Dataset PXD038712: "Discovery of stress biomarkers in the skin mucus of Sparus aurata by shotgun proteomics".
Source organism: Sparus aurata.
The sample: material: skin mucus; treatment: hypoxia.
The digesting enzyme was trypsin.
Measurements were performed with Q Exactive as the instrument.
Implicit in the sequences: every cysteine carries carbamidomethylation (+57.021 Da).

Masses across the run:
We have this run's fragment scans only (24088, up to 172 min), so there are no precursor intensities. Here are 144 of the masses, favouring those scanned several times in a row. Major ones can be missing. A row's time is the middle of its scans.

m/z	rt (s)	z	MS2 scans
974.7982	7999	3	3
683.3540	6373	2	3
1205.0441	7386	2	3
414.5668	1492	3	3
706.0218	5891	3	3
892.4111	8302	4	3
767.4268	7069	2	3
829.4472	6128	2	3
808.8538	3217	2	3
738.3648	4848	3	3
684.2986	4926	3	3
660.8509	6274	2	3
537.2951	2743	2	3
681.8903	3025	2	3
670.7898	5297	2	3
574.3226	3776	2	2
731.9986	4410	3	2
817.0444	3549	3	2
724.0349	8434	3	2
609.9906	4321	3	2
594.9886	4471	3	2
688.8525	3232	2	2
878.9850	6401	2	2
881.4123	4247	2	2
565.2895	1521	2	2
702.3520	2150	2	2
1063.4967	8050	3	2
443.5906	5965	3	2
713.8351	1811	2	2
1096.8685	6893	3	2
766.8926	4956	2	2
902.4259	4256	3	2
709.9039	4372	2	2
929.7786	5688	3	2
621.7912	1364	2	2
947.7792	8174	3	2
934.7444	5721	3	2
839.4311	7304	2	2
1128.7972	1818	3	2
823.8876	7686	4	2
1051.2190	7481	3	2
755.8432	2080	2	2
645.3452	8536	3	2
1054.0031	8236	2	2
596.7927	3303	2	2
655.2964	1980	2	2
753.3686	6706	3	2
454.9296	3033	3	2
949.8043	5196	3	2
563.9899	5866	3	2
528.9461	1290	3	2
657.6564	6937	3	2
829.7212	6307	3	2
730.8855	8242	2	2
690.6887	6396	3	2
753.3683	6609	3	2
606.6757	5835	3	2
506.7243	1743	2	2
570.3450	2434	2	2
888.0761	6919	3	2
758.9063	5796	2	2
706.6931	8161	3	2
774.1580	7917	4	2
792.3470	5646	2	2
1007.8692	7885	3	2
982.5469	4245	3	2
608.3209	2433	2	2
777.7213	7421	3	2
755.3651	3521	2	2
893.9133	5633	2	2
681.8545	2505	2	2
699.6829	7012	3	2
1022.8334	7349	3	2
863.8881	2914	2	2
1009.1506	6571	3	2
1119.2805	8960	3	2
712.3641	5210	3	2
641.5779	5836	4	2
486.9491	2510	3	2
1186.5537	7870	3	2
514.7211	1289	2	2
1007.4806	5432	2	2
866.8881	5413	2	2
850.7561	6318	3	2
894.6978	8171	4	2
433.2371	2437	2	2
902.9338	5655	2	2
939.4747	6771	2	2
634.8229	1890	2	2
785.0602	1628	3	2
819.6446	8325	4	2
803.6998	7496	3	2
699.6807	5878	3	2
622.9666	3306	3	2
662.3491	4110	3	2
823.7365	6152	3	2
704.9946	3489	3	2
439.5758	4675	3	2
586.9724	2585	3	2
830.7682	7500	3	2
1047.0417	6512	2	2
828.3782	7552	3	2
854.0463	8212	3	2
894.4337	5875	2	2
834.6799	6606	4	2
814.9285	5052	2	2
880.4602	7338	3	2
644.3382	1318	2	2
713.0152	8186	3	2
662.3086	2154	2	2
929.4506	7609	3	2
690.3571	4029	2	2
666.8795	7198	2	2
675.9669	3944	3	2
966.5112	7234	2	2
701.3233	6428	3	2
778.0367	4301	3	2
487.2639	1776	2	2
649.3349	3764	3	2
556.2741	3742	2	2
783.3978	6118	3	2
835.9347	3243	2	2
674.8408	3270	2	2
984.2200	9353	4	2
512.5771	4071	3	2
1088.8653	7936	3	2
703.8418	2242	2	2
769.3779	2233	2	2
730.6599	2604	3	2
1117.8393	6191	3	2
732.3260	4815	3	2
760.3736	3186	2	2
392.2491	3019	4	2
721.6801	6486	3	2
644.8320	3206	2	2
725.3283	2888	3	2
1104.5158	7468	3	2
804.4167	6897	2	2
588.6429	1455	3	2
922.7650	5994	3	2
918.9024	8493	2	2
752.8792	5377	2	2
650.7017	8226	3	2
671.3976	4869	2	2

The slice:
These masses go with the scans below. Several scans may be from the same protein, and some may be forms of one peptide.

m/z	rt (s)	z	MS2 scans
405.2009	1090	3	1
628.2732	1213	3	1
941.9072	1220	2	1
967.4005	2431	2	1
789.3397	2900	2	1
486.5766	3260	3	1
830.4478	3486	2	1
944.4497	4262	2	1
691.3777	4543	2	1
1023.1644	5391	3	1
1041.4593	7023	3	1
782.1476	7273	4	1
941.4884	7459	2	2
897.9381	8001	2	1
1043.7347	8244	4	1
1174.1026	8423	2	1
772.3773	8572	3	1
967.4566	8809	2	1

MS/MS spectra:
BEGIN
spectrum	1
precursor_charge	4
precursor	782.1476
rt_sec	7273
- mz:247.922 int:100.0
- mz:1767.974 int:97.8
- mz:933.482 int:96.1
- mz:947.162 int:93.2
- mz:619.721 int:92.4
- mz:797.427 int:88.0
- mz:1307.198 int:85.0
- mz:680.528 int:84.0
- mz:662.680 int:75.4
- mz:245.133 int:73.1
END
Sequence: MLPTIIADNAGYDSADLVAQLRAAHQENK
Est. probability: 0.60
Next best: -
Labelled peaks: 245.133 = b2, 933.482 = y17²⁺

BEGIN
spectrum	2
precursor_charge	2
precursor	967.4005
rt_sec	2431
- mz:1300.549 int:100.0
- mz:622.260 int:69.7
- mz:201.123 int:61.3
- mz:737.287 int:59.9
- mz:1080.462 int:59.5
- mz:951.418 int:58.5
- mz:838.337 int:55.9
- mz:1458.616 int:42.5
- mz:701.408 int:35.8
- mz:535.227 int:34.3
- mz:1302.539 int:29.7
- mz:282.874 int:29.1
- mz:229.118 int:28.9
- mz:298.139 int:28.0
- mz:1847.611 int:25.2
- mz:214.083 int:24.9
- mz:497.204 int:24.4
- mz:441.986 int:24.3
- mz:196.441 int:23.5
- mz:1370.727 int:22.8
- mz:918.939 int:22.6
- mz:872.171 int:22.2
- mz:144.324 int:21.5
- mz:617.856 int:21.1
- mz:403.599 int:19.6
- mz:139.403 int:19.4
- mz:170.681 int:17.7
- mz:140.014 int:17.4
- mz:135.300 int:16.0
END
Sequence: EVSCGTGYELTDSNNCK
Est. probability: 0.99
Next best: -
Labelled peaks: 201.123 = a2, 229.118 = b2, 298.139 = b3-H2O, 535.227 = y4, 622.260 = y5, 737.287 = y6, 838.337 = y7, 951.418 = y8, 1080.462 = y9, 1300.549 = y11, 1458.616 = y13

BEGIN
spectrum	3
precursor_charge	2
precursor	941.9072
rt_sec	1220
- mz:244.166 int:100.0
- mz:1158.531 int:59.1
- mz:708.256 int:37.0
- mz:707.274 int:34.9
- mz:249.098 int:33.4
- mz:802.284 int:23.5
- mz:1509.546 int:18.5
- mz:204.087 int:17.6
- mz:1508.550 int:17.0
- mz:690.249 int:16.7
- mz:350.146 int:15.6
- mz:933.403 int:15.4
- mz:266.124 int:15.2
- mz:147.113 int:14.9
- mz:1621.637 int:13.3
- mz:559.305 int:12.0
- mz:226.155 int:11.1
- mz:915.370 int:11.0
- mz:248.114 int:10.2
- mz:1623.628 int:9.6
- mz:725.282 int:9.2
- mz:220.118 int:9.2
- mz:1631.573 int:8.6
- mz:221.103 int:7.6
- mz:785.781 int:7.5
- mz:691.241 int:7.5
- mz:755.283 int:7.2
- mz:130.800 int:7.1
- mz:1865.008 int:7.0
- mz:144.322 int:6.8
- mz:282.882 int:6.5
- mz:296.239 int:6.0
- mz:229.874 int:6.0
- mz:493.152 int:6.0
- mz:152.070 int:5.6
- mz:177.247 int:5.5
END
Sequence: QHTENDPGNSEDSDIPK
Est. probability: 0.90
Next best: -
Labelled peaks: 147.113 = y1, 226.155 = y2-H2O, 244.166 = y2, 248.114 = b2-H2O, 249.098 = b2-NH3, 266.124 = b2, 350.146 = b3-NH3, 559.305 = y5, 707.274 = b6-H2O, 708.256 = b6-NH3, 725.282 = b6, 755.283 = b14-NH3²⁺, 933.403 = precursor-NH3²⁺, 1158.531 = y11, 1508.550 = b14-H2O, 1509.546 = b14-NH3, 1621.637 = b15-H2O

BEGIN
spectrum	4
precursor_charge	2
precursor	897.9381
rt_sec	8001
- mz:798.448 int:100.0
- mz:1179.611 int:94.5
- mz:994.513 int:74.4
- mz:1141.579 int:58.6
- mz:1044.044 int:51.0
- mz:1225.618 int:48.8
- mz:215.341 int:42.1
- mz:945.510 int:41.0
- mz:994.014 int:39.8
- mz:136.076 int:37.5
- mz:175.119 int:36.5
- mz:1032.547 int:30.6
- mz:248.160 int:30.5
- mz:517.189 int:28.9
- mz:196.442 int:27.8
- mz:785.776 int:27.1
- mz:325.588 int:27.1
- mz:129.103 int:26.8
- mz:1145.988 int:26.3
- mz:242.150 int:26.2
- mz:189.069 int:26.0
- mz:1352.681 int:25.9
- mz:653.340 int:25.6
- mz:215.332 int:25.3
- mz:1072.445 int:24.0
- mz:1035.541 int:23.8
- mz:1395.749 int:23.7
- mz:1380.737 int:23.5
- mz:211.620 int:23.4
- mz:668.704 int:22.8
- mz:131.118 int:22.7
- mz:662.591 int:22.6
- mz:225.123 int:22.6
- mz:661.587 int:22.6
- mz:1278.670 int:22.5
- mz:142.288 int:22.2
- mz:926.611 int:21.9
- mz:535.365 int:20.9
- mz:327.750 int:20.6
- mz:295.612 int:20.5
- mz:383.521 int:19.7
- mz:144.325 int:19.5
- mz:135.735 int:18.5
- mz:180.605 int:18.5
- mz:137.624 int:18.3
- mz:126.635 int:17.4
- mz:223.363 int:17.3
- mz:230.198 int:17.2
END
Sequence: DGSQEVFSFPGDLQLR
Est. probability: 0.90
Next best: -
Labelled peaks: 175.119 = y1, 517.189 = b5, 798.448 = y7, 945.510 = y8, 1032.547 = y9, 1179.611 = y10, 1278.670 = y11

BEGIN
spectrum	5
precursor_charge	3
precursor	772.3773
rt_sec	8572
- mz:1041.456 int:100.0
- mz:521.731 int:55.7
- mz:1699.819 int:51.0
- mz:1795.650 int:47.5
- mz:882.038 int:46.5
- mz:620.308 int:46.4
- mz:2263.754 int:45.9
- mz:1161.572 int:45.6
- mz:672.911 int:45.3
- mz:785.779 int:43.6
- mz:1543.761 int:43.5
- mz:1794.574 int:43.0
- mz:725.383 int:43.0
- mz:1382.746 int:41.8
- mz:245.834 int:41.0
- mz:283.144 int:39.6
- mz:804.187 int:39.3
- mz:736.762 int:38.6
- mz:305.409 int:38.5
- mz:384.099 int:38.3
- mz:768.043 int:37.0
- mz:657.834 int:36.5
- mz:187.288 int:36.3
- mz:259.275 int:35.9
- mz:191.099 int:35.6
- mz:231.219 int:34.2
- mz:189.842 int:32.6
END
Sequence: GPARGDGIDSDIIDEAIYYFK
Est. probability: 0.60
Next best: -
Labelled peaks: 620.308 = y4, 1041.456 = b11, 1161.572 = y9

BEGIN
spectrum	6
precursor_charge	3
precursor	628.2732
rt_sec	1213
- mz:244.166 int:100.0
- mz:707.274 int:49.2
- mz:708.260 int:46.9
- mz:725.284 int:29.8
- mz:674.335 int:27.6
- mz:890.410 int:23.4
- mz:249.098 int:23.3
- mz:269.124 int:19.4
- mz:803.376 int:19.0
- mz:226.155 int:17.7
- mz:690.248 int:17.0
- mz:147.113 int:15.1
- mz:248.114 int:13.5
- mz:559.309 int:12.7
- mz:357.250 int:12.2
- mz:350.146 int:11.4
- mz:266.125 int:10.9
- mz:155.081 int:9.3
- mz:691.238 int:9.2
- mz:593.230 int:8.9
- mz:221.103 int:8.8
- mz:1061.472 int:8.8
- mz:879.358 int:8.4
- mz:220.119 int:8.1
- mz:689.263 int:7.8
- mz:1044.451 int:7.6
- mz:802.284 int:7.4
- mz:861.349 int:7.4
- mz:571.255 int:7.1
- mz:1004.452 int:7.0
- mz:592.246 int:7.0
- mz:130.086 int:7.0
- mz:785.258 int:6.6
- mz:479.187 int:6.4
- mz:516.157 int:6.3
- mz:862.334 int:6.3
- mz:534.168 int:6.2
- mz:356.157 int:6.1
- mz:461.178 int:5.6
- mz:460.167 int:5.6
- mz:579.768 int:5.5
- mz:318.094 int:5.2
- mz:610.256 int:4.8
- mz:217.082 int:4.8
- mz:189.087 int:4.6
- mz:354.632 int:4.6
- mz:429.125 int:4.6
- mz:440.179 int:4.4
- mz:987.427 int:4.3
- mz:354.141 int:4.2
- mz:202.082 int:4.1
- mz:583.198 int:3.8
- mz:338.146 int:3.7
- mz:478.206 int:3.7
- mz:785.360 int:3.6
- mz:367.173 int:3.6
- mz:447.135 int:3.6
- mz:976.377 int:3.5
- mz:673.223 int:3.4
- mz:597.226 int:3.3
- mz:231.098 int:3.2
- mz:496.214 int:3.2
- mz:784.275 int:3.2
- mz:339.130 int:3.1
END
Same neutral mass as scan 3, in a different charge state and at about the same time. The peaks in common include scan 3's b2, b6, y1, y2 and y5.
Sequence: QHTENDPGNSEDSDIPK
Est. probability: 0.99
Next best: -
Labelled peaks: 130.086 = y1-NH3, 147.113 = y1, 155.081 = internal PG, 189.087 = internal SE-CO, 202.082 = internal NS, 217.082 = internal SE, 226.155 = y2-H2O, 231.098 = internal TE, 244.166 = y2, 248.114 = b2-H2O, 249.098 = b2-NH3, 266.125 = b2, 269.124 = internal PGN, 318.094 = internal DSD, 350.146 = b3-NH3, 354.141 = b6-H2O²⁺, 354.632 = b6-NH3²⁺, 356.157 = internal PGNS, 357.250 = y3, 367.173 = b3, 440.179 = b8²⁺, 447.135 = internal EDSD, 460.167 = internal TEND, 478.206 = b4-H2O, 479.187 = b4-NH3, 496.214 = b4, 559.309 = y5, 571.255 = y11-NH3²⁺, 579.768 = y11²⁺, 592.246 = b5-H2O, 593.230 = b5-NH3, 610.256 = b5, 674.335 = y6, 707.274 = b6-H2O, 708.260 = b6-NH3, 725.284 = b6, 785.360 = y7-H2O, 803.376 = y7, 861.349 = b8-H2O, 862.334 = b8-NH3, 879.358 = b8, 890.410 = y8, 976.377 = b9-NH3, 987.427 = y9-NH3, 1004.452 = y9, 1044.451 = y10-NH3, 1061.472 = y10

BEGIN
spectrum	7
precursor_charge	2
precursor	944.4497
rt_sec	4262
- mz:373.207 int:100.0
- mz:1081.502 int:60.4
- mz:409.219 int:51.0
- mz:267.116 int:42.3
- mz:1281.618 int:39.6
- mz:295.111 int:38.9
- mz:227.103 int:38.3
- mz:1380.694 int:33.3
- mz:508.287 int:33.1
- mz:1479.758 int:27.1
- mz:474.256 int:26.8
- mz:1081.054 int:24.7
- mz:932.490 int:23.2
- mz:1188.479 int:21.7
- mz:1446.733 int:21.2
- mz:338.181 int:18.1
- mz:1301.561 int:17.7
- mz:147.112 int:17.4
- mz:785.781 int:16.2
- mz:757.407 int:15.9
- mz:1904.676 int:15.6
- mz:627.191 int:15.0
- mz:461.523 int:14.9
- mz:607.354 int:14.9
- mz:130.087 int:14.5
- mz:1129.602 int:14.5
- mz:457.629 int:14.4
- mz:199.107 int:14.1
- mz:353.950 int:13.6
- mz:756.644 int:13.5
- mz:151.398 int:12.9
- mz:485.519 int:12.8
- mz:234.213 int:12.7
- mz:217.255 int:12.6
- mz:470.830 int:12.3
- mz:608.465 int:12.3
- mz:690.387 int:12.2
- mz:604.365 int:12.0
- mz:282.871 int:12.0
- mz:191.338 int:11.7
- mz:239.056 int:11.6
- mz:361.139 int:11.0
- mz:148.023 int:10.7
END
Sequence: MYFTSEKGDEILTPEK
Est. probability: 0.90
Next best: -
Labelled peaks: 130.087 = y1-NH3, 147.112 = y1, 267.116 = a2, 295.111 = b2, 373.207 = y3, 474.256 = y4, 1129.602 = y10, 1188.479 = b10, 1301.561 = b11, 1446.733 = y13

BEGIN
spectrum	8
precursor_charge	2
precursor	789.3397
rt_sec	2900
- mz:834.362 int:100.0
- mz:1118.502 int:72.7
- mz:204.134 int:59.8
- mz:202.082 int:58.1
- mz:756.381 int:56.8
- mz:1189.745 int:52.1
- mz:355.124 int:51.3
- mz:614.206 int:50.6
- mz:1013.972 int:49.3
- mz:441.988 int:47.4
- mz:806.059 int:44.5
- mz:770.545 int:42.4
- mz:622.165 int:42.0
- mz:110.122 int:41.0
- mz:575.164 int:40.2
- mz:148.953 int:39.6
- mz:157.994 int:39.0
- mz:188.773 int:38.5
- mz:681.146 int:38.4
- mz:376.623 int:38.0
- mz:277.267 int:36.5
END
Sequence: SNEENGIEGEEWGK
Est. probability: 0.90
Next best: -
Labelled peaks: 202.082 = b2, 204.134 = y2, 614.206 = b6-NH3, 834.362 = y7, 1118.502 = y10

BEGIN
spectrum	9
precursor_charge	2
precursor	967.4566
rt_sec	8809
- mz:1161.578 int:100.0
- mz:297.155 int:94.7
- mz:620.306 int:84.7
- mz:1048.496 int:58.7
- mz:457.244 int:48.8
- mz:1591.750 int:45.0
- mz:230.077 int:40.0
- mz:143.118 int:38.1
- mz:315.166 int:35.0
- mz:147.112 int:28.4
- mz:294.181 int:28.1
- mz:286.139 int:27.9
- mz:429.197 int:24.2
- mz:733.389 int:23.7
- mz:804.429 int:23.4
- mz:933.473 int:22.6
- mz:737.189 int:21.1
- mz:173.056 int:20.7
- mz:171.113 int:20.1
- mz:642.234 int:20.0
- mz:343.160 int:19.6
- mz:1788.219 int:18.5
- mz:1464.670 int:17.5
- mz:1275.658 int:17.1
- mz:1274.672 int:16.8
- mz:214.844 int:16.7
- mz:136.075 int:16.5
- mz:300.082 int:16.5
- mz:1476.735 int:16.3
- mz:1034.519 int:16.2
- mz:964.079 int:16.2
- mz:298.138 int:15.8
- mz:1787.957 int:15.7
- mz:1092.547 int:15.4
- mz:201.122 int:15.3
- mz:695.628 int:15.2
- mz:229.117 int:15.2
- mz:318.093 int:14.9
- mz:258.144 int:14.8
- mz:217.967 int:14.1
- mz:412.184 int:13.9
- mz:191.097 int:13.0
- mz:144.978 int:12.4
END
Sequence: GDGIDSDIIDEAIYYFK
Est. probability: 0.99
Next best: -
Labelled peaks: 136.075 = imm. Y, 143.118 = internal GI-CO, 147.112 = y1, 171.113 = internal GI, 173.056 = b2, 201.122 = internal ID-CO, 229.117 = internal ID, 230.077 = b3, 286.139 = internal DGI, 294.181 = y2, 300.082 = internal DSD-H2O, 315.166 = a4, 318.093 = internal DSD, 343.160 = b4, 429.197 = internal IDEA, 457.244 = y3, 620.306 = y4, 642.234 = b7-H2O, 733.389 = y5, 804.429 = y6, 933.473 = y7, 1048.496 = y8, 1161.578 = y9, 1274.672 = y10, 1476.735 = y12, 1591.750 = y13

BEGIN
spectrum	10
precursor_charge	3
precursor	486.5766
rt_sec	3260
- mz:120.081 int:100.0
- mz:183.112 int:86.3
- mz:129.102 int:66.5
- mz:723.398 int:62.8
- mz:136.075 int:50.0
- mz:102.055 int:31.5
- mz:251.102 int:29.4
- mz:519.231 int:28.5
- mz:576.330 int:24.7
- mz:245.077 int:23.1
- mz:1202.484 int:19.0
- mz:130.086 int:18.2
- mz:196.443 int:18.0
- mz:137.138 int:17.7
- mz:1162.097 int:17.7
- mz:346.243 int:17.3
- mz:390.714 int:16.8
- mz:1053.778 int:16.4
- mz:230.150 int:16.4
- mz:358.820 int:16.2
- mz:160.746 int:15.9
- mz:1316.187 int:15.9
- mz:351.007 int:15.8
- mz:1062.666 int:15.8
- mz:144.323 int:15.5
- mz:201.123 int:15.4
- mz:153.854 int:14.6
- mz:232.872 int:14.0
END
Sequence: KEAFSDGMMSVKK
Est. probability: 0.60
Next best: -
Labelled peaks: 102.055 = imm. E, 120.081 = imm. F, 129.102 = y1-H2O, 130.086 = y1-NH3, 230.150 = a2, 390.714 = y7²⁺, 723.398 = y6

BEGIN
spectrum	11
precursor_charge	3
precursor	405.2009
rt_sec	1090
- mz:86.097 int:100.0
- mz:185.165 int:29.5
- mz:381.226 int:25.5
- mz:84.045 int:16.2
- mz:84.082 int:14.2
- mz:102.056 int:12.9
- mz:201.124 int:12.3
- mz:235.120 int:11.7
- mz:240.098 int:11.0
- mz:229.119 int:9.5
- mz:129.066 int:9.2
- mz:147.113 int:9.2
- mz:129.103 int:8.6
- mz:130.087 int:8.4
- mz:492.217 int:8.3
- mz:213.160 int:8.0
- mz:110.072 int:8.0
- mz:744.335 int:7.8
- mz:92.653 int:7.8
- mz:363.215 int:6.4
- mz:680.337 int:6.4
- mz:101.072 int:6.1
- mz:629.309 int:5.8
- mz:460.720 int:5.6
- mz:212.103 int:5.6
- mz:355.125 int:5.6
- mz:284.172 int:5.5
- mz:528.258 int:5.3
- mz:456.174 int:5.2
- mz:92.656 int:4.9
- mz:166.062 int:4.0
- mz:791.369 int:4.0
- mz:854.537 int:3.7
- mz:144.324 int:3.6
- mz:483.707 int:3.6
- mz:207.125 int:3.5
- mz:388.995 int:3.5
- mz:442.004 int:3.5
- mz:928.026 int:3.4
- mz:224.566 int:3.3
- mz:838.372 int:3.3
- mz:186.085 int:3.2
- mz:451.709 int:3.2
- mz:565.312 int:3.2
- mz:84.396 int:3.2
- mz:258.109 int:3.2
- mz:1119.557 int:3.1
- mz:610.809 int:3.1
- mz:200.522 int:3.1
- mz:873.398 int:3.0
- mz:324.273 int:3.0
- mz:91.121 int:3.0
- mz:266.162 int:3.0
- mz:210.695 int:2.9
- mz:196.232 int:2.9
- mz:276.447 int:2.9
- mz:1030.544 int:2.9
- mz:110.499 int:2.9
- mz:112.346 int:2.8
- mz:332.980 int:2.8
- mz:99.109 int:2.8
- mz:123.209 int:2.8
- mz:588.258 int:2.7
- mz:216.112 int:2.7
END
Sequence: IVEQDTM[Oxidation]PHK
Est. probability: 0.99
Next best: -
Labelled peaks: 84.045 = imm. E-H2O, 84.082 = imm. K-NH3, 86.097 = imm. L/I, 101.072 = imm. Q, 102.056 = imm. E, 110.072 = imm. H, 129.103 = y1-H2O, 130.087 = y1-NH3, 147.113 = y1, 185.165 = a2, 201.124 = internal VE-CO, 207.125 = internal PH-CO, 213.160 = b2, 229.119 = internal VE, 235.120 = internal PH, 240.098 = internal EQ-H2O, 258.109 = internal EQ, 266.162 = y2-H2O, 284.172 = y2, 363.215 = y3-H2O, 381.226 = y3, 492.217 = y8-H2O²⁺, 528.258 = y4, 565.312 = y5-CH4SO, 629.309 = y5, 680.337 = y6-CH4SO, 744.335 = y6

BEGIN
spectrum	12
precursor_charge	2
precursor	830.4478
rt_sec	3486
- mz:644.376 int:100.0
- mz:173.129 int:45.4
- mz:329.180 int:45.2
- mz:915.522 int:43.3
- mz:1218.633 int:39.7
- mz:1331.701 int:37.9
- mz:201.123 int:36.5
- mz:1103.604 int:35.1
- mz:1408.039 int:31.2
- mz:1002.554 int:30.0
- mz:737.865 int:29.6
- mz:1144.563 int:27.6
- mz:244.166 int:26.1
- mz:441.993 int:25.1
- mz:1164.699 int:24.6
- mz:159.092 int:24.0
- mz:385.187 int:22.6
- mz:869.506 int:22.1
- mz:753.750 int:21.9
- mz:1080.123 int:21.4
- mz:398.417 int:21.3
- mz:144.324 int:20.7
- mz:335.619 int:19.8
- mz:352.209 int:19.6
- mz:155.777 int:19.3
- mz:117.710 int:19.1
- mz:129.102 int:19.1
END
Sequence: SIQLDTSPSTDVLRK
Est. probability: 0.90
Next best: -
Labelled peaks: 129.102 = y1-H2O, 173.129 = a2, 201.123 = b2, 329.180 = b3, 915.522 = y8, 1002.554 = y9, 1103.604 = y10, 1218.633 = y11, 1331.701 = y12

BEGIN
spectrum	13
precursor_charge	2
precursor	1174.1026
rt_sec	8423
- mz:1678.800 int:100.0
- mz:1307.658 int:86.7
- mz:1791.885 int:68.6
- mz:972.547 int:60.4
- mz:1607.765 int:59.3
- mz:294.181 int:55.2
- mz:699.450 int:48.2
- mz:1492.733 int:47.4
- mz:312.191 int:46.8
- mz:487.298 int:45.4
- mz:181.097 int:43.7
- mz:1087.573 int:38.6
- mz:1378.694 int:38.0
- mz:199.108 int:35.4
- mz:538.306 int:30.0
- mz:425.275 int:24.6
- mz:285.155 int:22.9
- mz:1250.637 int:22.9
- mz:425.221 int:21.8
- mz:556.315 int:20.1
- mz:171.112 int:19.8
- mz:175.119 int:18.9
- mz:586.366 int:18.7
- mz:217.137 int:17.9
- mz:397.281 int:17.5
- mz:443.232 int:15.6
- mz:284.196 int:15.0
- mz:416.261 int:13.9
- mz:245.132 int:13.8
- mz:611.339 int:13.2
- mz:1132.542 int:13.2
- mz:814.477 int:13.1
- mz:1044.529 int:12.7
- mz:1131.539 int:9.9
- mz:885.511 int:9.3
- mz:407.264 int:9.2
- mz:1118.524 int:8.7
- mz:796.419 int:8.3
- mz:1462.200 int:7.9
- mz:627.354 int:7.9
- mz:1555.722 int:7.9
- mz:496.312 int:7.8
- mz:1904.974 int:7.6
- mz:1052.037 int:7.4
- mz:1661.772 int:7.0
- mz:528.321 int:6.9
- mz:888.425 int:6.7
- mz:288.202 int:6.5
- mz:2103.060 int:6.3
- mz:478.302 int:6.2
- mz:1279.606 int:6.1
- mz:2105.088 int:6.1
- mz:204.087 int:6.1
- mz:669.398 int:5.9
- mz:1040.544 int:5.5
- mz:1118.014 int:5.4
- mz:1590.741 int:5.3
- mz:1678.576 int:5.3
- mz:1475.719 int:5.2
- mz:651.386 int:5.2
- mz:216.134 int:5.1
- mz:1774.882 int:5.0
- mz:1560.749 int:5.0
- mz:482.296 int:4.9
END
Sequence: MLPTIIADNAGYDSADLVAQLR
Est. probability: 0.99
Next best: -
Labelled peaks: 171.112 = internal VA, 175.119 = y1, 181.097 = internal PT-H2O, 199.108 = internal PT, 217.137 = a2, 245.132 = b2, 284.196 = internal LVA, 288.202 = y2, 294.181 = internal LPT-H2O, 312.191 = internal LPT, 416.261 = y3, 425.221 = b4-H2O, 425.275 = internal LPTI, 443.232 = b4, 487.298 = y4, 496.312 = internal PTIIA, 528.321 = a5, 538.306 = b5-H2O, 556.315 = b5, 586.366 = y5, 611.339 = internal PTIIAD, 651.386 = b6-H2O, 669.398 = b6, 699.450 = y6, 814.477 = y7, 885.511 = y8, 972.547 = y9, 1040.544 = b10, 1052.037 = y20²⁺, 1087.573 = y10, 1250.637 = y11, 1307.658 = y12, 1378.694 = y13, 1475.719 = y14-NH3, 1492.733 = y14, 1590.741 = y15-NH3, 1607.765 = y15, 1661.772 = y16-NH3, 1678.800 = y16, 1791.885 = y17, 1904.974 = y18, 2103.060 = y20

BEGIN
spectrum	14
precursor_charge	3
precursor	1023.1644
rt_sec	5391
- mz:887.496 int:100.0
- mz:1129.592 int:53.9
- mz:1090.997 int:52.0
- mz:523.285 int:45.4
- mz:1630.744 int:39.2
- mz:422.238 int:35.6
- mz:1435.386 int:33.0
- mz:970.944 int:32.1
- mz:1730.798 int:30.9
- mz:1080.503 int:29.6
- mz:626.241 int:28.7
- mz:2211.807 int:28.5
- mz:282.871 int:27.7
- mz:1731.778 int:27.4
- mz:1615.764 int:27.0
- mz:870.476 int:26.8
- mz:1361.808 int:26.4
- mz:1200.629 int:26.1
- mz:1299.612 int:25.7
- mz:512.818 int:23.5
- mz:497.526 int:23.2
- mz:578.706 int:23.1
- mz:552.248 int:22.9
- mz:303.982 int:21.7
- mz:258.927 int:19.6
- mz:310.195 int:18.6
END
Sequence: QDWDQRQTIQCAVTHAAGNPPAVTFQK
Est. probability: 0.90
Next best: -
Labelled peaks: 422.238 = y3, 523.285 = y4, 870.476 = y8-NH3, 887.496 = y8, 1090.997 = b19²⁺, 1129.592 = y11, 1200.629 = y12, 1299.612 = b10, 1730.798 = b14

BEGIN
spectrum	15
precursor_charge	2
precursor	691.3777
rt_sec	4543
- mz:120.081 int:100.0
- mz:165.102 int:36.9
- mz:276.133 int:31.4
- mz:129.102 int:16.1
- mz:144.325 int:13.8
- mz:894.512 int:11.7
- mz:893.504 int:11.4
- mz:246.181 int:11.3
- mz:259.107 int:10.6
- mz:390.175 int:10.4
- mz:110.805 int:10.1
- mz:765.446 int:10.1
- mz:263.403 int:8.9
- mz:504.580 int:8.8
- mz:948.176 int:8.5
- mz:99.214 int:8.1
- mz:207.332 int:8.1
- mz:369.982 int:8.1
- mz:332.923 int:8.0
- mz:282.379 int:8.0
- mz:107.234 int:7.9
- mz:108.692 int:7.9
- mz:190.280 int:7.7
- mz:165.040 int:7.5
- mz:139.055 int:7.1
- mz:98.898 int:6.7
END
Sequence: FQNVQSATLFVK
Est. probability: 0.90
Next best: -
Labelled peaks: 120.081 = imm. F, 129.102 = y1-H2O, 246.181 = y2, 259.107 = b2-NH3, 276.133 = b2, 390.175 = b3, 765.446 = y7, 893.504 = y8, 894.512 = y8 isotope

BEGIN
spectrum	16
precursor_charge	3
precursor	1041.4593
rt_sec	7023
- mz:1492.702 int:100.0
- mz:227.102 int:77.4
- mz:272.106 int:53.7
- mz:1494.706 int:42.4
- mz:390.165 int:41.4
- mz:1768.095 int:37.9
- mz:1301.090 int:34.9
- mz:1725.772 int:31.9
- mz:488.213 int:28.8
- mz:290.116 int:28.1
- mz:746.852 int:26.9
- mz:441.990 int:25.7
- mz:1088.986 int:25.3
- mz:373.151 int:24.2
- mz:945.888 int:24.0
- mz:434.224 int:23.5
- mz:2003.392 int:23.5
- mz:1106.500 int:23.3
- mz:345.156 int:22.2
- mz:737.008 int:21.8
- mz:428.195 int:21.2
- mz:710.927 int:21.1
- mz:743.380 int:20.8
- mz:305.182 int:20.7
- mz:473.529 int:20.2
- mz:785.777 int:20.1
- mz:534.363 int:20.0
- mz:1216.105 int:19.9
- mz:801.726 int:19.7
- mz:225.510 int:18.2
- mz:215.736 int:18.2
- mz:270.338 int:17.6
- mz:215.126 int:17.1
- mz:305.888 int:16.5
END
Sequence: MASMTPEYPQFDTMPGNHFEYTLEASK
Est. probability: 0.60
Next best: -
Labelled peaks: 272.106 = b3-H2O, 290.116 = b3, 305.182 = y3, 390.165 = internal PEY, 434.224 = y4, 488.213 = internal PQFD, 746.852 = y13²⁺, 1106.500 = y19²⁺, 1301.090 = y22²⁺, 1492.702 = y13

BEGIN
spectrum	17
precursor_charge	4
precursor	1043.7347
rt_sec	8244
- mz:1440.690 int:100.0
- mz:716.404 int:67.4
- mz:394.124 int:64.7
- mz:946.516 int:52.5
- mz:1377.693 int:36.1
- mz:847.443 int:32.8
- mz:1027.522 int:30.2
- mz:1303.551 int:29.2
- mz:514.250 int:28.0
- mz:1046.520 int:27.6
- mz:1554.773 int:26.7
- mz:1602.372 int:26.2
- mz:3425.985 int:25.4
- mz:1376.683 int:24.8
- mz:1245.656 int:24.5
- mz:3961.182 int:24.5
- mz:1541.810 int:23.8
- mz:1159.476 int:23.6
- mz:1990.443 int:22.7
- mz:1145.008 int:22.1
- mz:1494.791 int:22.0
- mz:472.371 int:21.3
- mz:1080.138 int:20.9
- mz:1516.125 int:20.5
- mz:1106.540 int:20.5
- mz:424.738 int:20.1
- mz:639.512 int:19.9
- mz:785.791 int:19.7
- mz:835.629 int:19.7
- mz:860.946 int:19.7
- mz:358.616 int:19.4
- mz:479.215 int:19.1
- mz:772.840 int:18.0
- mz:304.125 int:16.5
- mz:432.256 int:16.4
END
Sequence: YDDIPVEATGQNCPHHIENFQDVDMGEIVMGNIGLSR via the M+1 peak
Est. probability: 0.55
Next best: -
Labelled peaks: 394.124 = b3, 432.256 = y4, 716.404 = y7, 847.443 = y8, 946.516 = y9, 1245.656 = y12

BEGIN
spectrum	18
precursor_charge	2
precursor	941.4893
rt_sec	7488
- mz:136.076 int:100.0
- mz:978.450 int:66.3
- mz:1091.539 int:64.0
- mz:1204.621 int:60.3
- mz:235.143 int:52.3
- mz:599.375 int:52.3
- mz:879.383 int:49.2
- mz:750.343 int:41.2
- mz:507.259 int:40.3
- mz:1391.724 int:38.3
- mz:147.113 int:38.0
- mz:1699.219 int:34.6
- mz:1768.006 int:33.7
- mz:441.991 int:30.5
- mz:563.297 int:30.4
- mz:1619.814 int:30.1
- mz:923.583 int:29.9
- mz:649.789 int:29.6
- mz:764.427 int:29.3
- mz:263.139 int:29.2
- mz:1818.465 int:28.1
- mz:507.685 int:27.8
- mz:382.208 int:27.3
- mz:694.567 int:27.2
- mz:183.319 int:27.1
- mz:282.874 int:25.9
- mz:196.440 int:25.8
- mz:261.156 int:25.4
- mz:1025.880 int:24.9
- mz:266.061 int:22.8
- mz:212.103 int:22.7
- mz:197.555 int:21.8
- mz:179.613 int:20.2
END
Sequence: VYSAASVLLVESSEWNK
Est. probability: 0.90
Next best: -
Labelled peaks: 136.076 = imm. Y, 147.113 = y1, 235.143 = a2, 261.156 = y2, 263.139 = b2, 750.343 = y6, 879.383 = y7, 978.450 = y8, 1091.539 = y9, 1204.621 = y10, 1619.814 = y15

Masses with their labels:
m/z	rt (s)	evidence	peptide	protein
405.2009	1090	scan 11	IVEQDTM[Oxidation]PHK	a variant or close relative of RNA helicase (A0A671TVN7)
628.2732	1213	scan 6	QHTENDPGNSEDSDIPK	TXNL1
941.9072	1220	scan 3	QHTENDPGNSEDSDIPK	TXNL1
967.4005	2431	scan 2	EVSCGTGYELTDSNNCK	FBLN1
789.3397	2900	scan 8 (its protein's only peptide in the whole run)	SNEENGIEGEEWGK	DNM1L (rests on one peptide)
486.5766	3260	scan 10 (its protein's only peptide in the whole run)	KEAFSDGMMSVKK (uncertain)	ASNS, if the peptide is right (rests on one peptide)
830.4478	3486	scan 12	SIQLDTSPSTDVLRK	psmg1
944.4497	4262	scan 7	MYFTSEKGDEILTPEK	Ig-like domain-containing protein (A0A671USN8)
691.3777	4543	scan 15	FQNVQSATLFVK	TXNL1
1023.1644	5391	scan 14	QDWDQRQTIQCAVTHAAGNPPAVTFQK	Ig-like domain-containing protein (A0A671USN8)
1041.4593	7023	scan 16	MASMTPEYPQFDTMPGNHFEYTLEASK (uncertain)	GRHL1, if the peptide is right
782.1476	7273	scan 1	MLPTIIADNAGYDSADLVAQLRAAHQENK (uncertain)	CCT2, if the peptide is right
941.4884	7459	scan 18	VYSAASVLLVESSEWNK	Ig-like domain-containing protein (A0A671USN8)
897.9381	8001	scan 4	DGSQEVFSFPGDLQLR	GRHL1
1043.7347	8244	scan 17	YDDIPVEATGQNCPHHIENFQDVDMGEIVMGNIGLSR via the M+1 peak (uncertain)	a variant or close relative of RNA helicase (A0A671TVN7), if the peptide is right
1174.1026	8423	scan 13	MLPTIIADNAGYDSADLVAQLR	CCT2
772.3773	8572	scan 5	GPARGDGIDSDIIDEAIYYFK (uncertain)	ARPC3, if the peptide is right
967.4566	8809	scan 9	GDGIDSDIIDEAIYYFK	ARPC3

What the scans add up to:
- Scans 3, 6 and 15: 2 peptides of Thioredoxin-like 1 (TXNL1, A0A671V7N9). These scans cover residues 105-121 and 238-249 of its 337 residues.
- Scans 7, 14 and 18: 3 peptides of Ig-like domain-containing protein (A0A671USN8). These scans cover residues 209-235, 304-320 and 390-405 of its 582 residues.